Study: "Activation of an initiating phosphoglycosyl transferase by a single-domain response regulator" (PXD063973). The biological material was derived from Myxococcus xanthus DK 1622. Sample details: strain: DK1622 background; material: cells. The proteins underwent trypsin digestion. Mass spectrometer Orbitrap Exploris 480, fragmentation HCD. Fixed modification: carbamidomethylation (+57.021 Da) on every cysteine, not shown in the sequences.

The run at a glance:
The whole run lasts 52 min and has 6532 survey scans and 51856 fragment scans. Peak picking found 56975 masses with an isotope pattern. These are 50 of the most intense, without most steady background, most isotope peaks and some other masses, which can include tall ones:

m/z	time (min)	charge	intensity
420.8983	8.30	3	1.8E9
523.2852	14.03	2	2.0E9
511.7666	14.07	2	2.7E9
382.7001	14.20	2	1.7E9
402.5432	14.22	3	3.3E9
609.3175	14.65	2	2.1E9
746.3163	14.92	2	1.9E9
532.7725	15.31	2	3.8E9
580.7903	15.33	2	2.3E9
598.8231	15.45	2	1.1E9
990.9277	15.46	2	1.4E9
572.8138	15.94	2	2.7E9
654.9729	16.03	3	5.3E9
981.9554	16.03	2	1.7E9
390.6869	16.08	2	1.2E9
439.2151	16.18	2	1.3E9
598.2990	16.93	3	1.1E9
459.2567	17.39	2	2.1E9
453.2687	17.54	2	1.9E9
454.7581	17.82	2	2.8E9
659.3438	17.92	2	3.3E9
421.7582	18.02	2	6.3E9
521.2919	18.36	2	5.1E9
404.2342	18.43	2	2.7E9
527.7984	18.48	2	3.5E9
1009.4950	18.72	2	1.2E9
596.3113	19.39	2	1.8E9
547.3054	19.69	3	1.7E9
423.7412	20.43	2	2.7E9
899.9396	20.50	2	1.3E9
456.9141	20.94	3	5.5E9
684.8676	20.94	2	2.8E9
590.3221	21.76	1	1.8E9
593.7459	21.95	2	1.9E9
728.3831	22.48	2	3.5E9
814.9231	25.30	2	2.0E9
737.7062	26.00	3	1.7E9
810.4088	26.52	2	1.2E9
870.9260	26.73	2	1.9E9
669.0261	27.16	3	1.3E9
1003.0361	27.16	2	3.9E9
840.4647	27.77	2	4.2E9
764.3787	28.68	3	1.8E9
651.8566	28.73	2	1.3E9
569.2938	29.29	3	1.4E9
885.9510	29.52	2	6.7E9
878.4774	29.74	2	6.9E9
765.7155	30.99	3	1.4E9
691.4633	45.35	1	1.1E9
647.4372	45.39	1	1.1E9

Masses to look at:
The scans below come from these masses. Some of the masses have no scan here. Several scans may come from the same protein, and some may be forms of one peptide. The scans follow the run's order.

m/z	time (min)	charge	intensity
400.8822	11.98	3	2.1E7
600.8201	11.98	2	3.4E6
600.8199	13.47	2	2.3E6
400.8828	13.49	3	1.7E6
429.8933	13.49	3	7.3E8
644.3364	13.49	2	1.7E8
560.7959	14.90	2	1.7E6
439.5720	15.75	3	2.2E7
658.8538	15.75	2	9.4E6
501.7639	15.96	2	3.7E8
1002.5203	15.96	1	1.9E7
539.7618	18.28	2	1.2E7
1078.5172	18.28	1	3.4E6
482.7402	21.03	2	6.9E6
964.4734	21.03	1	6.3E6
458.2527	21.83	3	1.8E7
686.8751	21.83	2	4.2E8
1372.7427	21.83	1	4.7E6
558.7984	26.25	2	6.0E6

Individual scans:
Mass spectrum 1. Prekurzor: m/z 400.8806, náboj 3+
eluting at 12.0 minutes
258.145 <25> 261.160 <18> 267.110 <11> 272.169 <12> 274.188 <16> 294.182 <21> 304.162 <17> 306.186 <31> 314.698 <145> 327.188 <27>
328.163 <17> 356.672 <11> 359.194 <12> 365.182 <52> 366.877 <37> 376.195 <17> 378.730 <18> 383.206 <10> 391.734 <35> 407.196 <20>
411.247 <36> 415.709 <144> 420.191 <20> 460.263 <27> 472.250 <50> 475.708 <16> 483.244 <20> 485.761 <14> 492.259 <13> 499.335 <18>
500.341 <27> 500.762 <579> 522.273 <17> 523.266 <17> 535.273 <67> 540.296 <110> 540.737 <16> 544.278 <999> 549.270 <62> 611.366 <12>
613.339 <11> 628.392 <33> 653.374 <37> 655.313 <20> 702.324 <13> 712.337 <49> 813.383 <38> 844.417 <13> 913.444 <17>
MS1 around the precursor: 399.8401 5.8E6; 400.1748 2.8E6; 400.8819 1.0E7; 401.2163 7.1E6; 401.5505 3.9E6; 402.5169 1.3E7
Annotated peaks:
* 258.15 = b3
* 304.16 = y2
* 328.16 = y5-NH3++
* 356.67 = y6-NH3++
* 359.19 = internal-SGLT
* 365.18 = y6++
* 407.20 = y7-NH3++
* 415.71 = y7++
* 460.26 = y3
* 472.25 = y8++
* 500.76 = y9++
* 535.27 = y10-H2O++
* 544.28 = y10++
* 655.31 = y5-NH3
* 712.34 = y6-NH3
* 813.38 = y7-NH3
Matches:
1. LSGLTGPDRER [99%]
From: Uncharacterized protein (MXAN_2457, Q1D9J3)

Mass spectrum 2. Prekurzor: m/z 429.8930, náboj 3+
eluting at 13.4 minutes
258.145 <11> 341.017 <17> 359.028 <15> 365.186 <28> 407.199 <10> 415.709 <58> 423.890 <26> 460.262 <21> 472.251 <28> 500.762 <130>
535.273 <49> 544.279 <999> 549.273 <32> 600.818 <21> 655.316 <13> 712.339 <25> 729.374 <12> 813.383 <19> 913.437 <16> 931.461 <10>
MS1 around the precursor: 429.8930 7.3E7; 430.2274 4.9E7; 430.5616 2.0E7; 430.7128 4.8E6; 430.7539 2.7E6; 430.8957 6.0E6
Relative to scan 1, this peptide measures about 87.04 Da heavier. Recurring here: scan 1's y3, y6++, y7++, y8++, y9++ and y10++.
Annotated peaks:
* 258.15 = internal-LSG
* 365.19 = y6++
* 407.20 = y7-NH3++
* 415.71 = y7++
* 423.89 = p-H2O+++
* 460.26 = y3
* 472.25 = y8++
* 500.76 = y9++
* 535.27 = y10-H2O++
* 544.28 = y10++
* 600.82 = y11++
* 655.32 = y5-NH3
* 712.34 = y6-NH3
* 813.38 = y7-NH3
Matches:
1. SLSGLTGPDRER [99%]
From: Uncharacterized protein (MXAN_2457, Q1D9J3)

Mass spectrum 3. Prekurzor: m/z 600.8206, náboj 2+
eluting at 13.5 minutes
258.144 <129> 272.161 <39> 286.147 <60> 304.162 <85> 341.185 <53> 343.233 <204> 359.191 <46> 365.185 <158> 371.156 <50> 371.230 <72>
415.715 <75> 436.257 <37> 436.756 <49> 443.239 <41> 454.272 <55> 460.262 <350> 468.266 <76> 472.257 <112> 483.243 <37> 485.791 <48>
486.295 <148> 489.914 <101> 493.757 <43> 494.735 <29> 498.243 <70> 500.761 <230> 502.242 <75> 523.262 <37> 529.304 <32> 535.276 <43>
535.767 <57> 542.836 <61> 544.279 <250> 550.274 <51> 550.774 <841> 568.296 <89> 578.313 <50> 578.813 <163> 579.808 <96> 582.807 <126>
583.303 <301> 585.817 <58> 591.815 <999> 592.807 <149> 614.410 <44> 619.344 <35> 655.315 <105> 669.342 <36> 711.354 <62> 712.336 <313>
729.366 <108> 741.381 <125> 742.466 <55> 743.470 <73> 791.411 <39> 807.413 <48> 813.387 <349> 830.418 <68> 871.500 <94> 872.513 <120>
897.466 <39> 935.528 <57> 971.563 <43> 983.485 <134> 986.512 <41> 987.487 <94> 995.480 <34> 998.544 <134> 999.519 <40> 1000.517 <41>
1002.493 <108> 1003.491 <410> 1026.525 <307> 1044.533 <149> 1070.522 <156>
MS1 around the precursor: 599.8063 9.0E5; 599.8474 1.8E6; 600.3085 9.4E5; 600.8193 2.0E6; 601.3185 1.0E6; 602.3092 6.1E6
The same neutral mass as scan 1, in a different charge state, but 2 min later. The peaks in common include that scan's b3, y2, y3, y6++, y7++, y8++, y9++ and y10++.
Annotated peaks:
* 258.14 = b3
* 272.16 = internal-GLT
* 286.15 = y2-H2O
* 304.16 = y2
* 343.23 = a4
* 359.19 = internal-SGLT
* 365.19 = y6++
* 371.16 = internal-TGPD
* 371.23 = b4
* 415.72 = y7++
* 443.24 = y3-NH3
* 454.27 = b5-H2O
* 460.26 = y3
* 472.26 = y8++
* 500.76 = y9++
* 529.30 = b6
* 535.28 = y10-H2O++
* 535.77 = y10-NH3++
* 544.28 = y10++
* 591.82 = p-H2O++
* 655.32 = y5-NH3
* 711.35 = y6-H2O
* 712.34 = y6-NH3
* 729.37 = y6
* 741.38 = b8
* 813.39 = y7-NH3
* 830.42 = y7
* 897.47 = b9
* 983.49 = y9-NH3
* 1000.52 = y9
* 1026.53 = b10
* 1070.52 = y10-NH3
Matches:
1. LSGLTGPDRER [99%]
From: Uncharacterized protein (MXAN_2457, Q1D9J3)

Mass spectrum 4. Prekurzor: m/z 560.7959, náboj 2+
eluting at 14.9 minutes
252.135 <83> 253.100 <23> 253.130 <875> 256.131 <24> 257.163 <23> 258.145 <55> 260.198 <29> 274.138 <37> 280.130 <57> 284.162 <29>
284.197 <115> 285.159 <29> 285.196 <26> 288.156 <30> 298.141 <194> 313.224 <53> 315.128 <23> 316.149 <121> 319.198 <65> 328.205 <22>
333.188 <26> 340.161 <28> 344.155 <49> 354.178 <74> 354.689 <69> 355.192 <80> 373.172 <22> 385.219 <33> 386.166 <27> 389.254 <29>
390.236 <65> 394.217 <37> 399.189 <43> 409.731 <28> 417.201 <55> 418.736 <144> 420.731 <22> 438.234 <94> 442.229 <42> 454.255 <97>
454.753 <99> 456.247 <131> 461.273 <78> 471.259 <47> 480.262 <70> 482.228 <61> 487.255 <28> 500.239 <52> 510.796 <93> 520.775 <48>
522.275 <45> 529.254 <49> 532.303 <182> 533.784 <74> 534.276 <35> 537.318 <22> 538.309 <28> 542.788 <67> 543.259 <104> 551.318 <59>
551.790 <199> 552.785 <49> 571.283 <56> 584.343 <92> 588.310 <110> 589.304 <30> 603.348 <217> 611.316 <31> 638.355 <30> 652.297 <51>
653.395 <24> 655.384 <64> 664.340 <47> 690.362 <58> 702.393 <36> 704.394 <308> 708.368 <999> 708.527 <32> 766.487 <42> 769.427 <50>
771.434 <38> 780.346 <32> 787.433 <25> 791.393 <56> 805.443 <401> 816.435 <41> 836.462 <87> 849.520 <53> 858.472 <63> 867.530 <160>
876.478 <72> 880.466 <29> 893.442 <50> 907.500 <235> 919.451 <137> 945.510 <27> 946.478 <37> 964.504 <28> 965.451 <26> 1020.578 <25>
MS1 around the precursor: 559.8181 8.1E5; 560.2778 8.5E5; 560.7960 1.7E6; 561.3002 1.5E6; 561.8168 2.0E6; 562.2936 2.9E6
Annotated peaks:
* 256.13 = internal-TAT-H2O
* 258.15 = y6-NH3++
* 274.14 = internal-TAT
* 285.16 = internal-AAAA
* 288.16 = a3
* 298.14 = b3-H2O
* 316.15 = b3
* 319.20 = y3
* 390.24 = y4
* 394.22 = y9-H2O++
* 399.19 = b4-H2O
* 417.20 = b4
* 461.27 = y5
* 480.26 = y11-H2O++
* 500.24 = b5-H2O
* 551.79 = p-H2O++
* 603.35 = y7
* 704.39 = y8
* 787.43 = y9-H2O
* 805.44 = y9
* 858.47 = y10-H2O
* 876.48 = y10
Matches:
1. [+42.0106]-TTATTAAAAATK [99%]
From: Uncharacterized protein (MXAN_2457, Q1D9J3)

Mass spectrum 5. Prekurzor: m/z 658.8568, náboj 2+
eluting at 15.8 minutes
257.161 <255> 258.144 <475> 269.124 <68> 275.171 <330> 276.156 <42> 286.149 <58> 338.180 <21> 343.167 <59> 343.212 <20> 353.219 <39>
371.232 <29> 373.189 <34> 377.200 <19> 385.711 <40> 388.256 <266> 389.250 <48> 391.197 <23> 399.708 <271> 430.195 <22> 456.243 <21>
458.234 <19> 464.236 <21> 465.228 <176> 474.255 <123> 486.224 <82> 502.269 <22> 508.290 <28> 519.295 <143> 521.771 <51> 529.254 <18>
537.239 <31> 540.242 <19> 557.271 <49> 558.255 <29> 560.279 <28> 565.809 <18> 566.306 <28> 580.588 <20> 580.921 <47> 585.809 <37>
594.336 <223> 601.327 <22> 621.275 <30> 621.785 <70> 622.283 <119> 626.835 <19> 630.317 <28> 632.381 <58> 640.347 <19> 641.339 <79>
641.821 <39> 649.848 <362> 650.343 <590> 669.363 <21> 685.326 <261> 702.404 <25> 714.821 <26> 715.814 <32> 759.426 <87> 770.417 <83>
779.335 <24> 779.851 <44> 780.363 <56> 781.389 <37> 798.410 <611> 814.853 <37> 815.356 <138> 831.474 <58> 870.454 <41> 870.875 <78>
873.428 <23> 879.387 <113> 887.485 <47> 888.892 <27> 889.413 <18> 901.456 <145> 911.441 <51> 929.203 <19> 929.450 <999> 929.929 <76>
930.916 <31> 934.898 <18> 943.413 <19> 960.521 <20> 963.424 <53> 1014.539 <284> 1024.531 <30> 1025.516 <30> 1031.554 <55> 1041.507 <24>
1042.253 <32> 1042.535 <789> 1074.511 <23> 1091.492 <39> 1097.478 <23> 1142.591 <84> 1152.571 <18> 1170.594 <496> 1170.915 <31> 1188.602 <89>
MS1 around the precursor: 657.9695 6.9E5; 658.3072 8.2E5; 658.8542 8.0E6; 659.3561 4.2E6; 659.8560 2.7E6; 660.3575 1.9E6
Annotated peaks:
* 257.16 = y2-H2O
* 258.14 = y2-NH3
* 269.12 = b2-NH3
* 275.17 = y2
* 286.15 = b2
* 343.17 = b6++
* 371.23 = y3-NH3
* 373.19 = internal-QLM
* 388.26 = y3
* 391.20 = b7-NH3++
* 399.71 = b7++
* 465.23 = b8++
* 502.27 = y4-NH3
* 519.30 = y4
* 521.77 = b9++
* 540.24 = b5-NH3
* 557.27 = b5
* 594.34 = y10++
* 632.38 = y5
* 649.85 = p-H2O++
* 650.34 = p-NH3++
* 685.33 = b6
* 770.42 = a7
* 781.39 = b7-NH3
* 798.41 = b7
* 831.47 = y7
* 901.46 = a8
* 911.44 = b8-H2O
* 929.45 = b8
* 960.52 = y8
* 1014.54 = a9
* 1024.53 = b9-H2O
* 1025.52 = b9-NH3
* 1031.55 = y9
* 1042.54 = b9
* 1142.59 = a10
* 1170.59 = b10
Matches:
1. ERAEAQLMLQK [90%]
From: Uncharacterized protein (MXAN_2457, Q1D9J3)

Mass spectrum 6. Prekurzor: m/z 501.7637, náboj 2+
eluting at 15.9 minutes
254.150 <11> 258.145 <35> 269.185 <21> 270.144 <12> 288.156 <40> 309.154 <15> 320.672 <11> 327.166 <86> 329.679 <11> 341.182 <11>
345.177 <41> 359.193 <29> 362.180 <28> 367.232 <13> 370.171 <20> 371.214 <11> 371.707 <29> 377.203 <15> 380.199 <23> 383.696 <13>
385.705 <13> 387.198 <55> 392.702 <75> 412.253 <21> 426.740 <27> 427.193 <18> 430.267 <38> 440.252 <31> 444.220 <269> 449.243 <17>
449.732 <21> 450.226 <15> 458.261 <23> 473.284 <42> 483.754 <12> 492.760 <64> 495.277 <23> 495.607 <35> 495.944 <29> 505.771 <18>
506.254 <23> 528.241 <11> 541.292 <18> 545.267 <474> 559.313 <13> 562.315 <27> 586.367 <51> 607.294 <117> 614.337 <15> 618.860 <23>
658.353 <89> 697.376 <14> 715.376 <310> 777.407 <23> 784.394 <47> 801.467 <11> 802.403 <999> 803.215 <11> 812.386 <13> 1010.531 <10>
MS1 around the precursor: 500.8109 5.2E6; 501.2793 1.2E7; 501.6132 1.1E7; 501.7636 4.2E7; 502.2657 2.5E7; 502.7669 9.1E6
Annotated peaks:
* 258.15 = internal-LSG
* 270.14 = b3-H2O
* 288.16 = b3
* 320.67 = y6-H2O++
* 327.17 = b4-H2O
* 329.68 = y6++
* 345.18 = b4
* 359.19 = internal-SGLT
* 370.17 = y3-NH3
* 387.20 = y3
* 392.70 = y8-H2O++
* 427.19 = y4-NH3
* 430.27 = a5
* 440.25 = b5-H2O
* 444.22 = y4
* 449.24 = y9-H2O++
* 449.73 = y9-NH3++
* 458.26 = b5
* 492.76 = p-H2O++
* 528.24 = y5-NH3
* 545.27 = y5
* 559.31 = b6
* 658.35 = y6
* 715.38 = y7
* 784.39 = y8-H2O
* 802.40 = y8
Matches:
1. SLSGLTGPDR [99%]
From: Uncharacterized protein (MXAN_2457, Q1D9J3)

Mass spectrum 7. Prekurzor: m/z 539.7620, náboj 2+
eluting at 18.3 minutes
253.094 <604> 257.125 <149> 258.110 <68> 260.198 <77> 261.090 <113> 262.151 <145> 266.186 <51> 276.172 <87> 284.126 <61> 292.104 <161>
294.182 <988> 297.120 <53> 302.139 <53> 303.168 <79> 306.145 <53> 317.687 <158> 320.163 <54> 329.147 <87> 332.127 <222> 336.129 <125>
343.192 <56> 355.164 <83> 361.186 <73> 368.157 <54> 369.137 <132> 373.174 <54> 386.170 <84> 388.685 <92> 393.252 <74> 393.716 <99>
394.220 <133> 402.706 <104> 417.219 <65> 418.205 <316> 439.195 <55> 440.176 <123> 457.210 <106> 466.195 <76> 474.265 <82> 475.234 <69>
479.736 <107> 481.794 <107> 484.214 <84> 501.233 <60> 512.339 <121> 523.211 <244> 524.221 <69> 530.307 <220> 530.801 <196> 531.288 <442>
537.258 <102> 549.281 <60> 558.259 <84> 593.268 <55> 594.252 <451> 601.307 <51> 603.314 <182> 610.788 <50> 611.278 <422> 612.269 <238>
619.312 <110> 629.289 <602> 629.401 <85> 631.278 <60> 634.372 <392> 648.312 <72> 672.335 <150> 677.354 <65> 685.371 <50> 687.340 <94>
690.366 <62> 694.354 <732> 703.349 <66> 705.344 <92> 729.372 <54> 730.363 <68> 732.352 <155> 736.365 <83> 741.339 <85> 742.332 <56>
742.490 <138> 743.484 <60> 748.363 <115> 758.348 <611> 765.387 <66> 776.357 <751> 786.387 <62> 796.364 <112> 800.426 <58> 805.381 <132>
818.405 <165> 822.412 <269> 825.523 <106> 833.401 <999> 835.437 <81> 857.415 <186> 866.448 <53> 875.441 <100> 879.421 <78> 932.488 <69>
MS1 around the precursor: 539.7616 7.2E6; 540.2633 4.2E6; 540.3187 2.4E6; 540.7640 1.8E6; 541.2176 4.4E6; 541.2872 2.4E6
Annotated peaks:
* 257.13 = b2
* 284.13 = internal-EAT-H2O
* 302.14 = internal-EAT
* 303.17 = y3
* 320.16 = internal-TAF
* 329.15 = internal-QEA
* 368.16 = b3-H2O
* 369.14 = b3-NH3
* 373.17 = internal-EATA
* 386.17 = b3
* 439.20 = b4-H2O
* 440.18 = b4-NH3
* 457.21 = b4
* 558.26 = b5
* 611.28 = b6-H2O
* 612.27 = b6-NH3
* 629.29 = b6
* 758.35 = b7-H2O
* 776.36 = b7
* 805.38 = y8-NH3
* 822.41 = y8
* 857.42 = b8-H2O
* 875.44 = b8
Matches:
1. QQEATAFVAN [99%]
From: Uncharacterized protein (MXAN_2457, Q1D9J3)

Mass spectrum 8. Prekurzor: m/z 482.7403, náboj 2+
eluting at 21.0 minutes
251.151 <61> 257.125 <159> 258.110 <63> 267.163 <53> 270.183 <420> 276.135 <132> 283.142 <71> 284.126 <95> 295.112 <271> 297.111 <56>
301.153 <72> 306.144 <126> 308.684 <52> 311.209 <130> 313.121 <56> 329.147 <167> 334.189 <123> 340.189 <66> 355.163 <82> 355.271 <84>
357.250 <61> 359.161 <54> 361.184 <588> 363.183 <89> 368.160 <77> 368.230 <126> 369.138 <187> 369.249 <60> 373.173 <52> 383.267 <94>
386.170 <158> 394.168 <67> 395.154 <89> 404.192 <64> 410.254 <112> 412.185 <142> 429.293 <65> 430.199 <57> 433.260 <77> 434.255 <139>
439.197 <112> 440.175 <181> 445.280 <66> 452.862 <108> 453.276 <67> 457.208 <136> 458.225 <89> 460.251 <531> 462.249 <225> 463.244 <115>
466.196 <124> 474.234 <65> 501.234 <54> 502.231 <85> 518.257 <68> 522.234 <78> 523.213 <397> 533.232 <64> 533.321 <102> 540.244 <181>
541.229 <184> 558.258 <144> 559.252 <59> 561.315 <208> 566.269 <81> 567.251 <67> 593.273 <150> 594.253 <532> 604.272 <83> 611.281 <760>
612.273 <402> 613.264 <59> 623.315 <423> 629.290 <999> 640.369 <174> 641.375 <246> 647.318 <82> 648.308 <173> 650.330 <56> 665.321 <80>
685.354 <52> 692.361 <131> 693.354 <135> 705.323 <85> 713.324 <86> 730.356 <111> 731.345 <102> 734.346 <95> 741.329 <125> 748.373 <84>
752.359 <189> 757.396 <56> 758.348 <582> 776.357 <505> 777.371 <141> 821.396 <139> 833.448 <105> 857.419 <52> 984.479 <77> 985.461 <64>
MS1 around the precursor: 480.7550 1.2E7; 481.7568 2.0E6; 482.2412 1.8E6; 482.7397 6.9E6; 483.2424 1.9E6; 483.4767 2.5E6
Compared with scan 7, the neutral mass is about 114.04 Da lighter. Recurring here: that scan's b2, b3, b4, b5, b6 and b7.
Annotated peaks:
* 257.13 = b2
* 329.15 = internal-QEA
* 368.16 = b3-H2O
* 369.14 = b3-NH3
* 373.17 = internal-EATA
* 386.17 = b3
* 430.20 = internal-QEAT
* 439.20 = b4-H2O
* 440.18 = b4-NH3
* 457.21 = b4
* 474.23 = p-NH3++
* 540.24 = b5-H2O
* 541.23 = b5-NH3
* 558.26 = b5
* 561.32 = y6-H2O
* 611.28 = b6-H2O
* 612.27 = b6-NH3
* 629.29 = b6
* 758.35 = b7-H2O
* 776.36 = b7
* 857.42 = b8-H2O
Matches:
1. QQEATAFVA [98%]
From: Uncharacterized protein (MXAN_2457, Q1D9J3)

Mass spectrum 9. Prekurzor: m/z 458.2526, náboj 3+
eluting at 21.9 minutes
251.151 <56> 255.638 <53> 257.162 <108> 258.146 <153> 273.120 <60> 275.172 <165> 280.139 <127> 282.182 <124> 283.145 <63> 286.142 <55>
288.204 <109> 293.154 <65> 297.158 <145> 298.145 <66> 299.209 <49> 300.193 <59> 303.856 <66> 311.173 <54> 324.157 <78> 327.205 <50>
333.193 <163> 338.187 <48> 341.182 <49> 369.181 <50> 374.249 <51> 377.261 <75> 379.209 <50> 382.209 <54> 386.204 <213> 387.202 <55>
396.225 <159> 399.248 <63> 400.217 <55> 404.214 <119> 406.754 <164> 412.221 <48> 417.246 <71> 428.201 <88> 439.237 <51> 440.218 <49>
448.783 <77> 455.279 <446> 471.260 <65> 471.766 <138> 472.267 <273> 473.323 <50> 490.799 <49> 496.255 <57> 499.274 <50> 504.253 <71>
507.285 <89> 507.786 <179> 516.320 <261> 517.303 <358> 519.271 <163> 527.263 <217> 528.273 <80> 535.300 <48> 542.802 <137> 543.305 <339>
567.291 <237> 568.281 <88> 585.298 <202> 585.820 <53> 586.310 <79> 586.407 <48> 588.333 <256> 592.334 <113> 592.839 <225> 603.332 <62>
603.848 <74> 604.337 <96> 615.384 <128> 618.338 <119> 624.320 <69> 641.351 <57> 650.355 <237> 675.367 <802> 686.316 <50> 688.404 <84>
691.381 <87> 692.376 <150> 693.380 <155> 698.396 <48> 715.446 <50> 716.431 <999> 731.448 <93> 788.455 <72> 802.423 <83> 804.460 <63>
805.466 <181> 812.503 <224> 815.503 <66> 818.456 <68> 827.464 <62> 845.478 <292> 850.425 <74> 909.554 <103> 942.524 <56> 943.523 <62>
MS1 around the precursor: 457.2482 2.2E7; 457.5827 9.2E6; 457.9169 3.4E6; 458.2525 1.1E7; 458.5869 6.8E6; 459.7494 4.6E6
Annotated peaks:
* 257.16 = y2-H2O
* 258.15 = y2-NH3
* 273.12 = internal-SQG
* 275.17 = y2
* 338.19 = y6++
* 382.21 = b5-H2O
* 386.20 = y3-H2O
* 400.22 = b5
* 404.21 = y3
* 517.30 = y4
* 528.27 = b6
* 567.29 = b7-H2O
* 568.28 = b7-NH3
* 585.30 = b7
* 585.82 = y12-H2O++
* 586.31 = y12-NH3++
* 588.33 = y5
* 675.37 = y6
* 698.40 = b8
* 788.46 = y7
* 827.46 = y8-H2O
* 845.48 = y8
Matches:
1. ALGASQGLSALEQK [99%]
From: Uncharacterized protein (MXAN_2457, Q1D9J3)
Likely co-fragmented peptide: VPAQMPPEAPPELVAKR, 4+, precursor 458.25. Ions: y3 374.25, b4 396.23, y4 473.32, b5 527.26, y5 586.41, b6 624.32, y6 715.45, y7 812.50, y8 909.55

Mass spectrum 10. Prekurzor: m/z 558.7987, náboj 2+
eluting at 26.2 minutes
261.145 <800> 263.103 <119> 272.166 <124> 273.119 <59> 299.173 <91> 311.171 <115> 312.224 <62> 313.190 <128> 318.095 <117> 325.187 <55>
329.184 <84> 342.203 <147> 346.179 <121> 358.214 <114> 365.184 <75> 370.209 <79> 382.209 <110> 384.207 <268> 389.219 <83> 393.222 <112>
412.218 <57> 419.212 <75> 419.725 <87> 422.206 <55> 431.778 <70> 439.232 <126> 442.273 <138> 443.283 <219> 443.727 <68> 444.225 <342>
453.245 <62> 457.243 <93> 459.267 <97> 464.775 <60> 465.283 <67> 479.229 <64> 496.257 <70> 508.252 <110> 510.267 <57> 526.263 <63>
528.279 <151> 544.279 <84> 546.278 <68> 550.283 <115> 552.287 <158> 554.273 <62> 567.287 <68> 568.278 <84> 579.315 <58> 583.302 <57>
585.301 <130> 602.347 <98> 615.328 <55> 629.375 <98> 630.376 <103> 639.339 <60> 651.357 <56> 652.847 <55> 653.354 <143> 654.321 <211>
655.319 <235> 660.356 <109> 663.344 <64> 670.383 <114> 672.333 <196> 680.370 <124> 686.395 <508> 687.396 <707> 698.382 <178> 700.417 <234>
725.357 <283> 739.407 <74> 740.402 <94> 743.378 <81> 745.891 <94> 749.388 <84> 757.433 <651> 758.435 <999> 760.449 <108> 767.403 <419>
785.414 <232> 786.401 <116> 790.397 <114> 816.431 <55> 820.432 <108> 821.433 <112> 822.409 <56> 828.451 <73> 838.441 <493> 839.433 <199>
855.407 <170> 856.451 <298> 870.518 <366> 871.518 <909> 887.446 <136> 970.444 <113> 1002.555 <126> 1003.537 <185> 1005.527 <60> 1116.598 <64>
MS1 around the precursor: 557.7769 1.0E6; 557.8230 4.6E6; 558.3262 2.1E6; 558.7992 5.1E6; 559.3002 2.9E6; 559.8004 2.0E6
Relative to scan 9, the neutral mass is about 256.15 Da lighter. The peaks in common include scan 9's b6, b7 and b8. Moved by the same mass: scan 9's y4 to 261.15 (y2 here), y6 to 419.21 (y4 here).
Annotated peaks:
* 261.15 = y2
* 273.12 = internal-SQG
* 299.17 = internal-QGL
* 313.19 = b4
* 329.18 = internal-LGAS
* 382.21 = b5-H2O
* 419.21 = y4
* 510.27 = b6-H2O
* 528.28 = b6
* 550.28 = p-NH3++
* 567.29 = b7-H2O
* 568.28 = b7-NH3
* 585.30 = b7
* 670.38 = a8
* 680.37 = b8-H2O
* 698.38 = b8
* 767.40 = b9-H2O
* 785.41 = b9
* 786.40 = y8-H2O
* 838.44 = b10-H2O
* 839.43 = b10-NH3
* 856.45 = b10
Matches:
1. ALGASQGLSALE [99%]
From: Uncharacterized protein (MXAN_2457, Q1D9J3)

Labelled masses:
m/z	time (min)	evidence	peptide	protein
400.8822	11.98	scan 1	LSGLTGPDRER	Uncharacterized protein (Q1D9J3)
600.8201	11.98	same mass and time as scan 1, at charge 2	LSGLTGPDRER	Uncharacterized protein (Q1D9J3)
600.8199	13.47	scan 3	LSGLTGPDRER	Uncharacterized protein (Q1D9J3)
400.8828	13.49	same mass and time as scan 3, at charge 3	LSGLTGPDRER	Uncharacterized protein (Q1D9J3)
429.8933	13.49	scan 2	SLSGLTGPDRER	Uncharacterized protein (Q1D9J3)
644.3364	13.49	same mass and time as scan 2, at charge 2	SLSGLTGPDRER	Uncharacterized protein (Q1D9J3)
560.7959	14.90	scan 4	[+42.0106]-TTATTAAAAATK	Uncharacterized protein (Q1D9J3)
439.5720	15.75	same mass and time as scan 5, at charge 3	ERAEAQLMLQK	Uncharacterized protein (Q1D9J3)
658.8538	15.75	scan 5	ERAEAQLMLQK	Uncharacterized protein (Q1D9J3)
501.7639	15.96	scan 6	SLSGLTGPDR	Uncharacterized protein (Q1D9J3)
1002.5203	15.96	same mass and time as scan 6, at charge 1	SLSGLTGPDR	Uncharacterized protein (Q1D9J3)
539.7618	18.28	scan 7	QQEATAFVAN	Uncharacterized protein (Q1D9J3)
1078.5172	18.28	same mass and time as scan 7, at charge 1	QQEATAFVAN	Uncharacterized protein (Q1D9J3)
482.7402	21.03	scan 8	QQEATAFVA	Uncharacterized protein (Q1D9J3)
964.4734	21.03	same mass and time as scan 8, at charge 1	QQEATAFVA	Uncharacterized protein (Q1D9J3)
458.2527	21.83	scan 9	ALGASQGLSALEQK	Uncharacterized protein (Q1D9J3)
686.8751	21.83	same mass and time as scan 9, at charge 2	ALGASQGLSALEQK	Uncharacterized protein (Q1D9J3)
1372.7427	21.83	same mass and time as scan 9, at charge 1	ALGASQGLSALEQK	Uncharacterized protein (Q1D9J3)
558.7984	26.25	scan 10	ALGASQGLSALE	Uncharacterized protein (Q1D9J3)

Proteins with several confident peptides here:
- Scans 1, 2, 3, 4, 5, 6, 7, 8, 9 and 10: 9 peptides of Uncharacterized protein (MXAN_2457, Q1D9J3). These scans cover residues 2-58 of its 74 residues.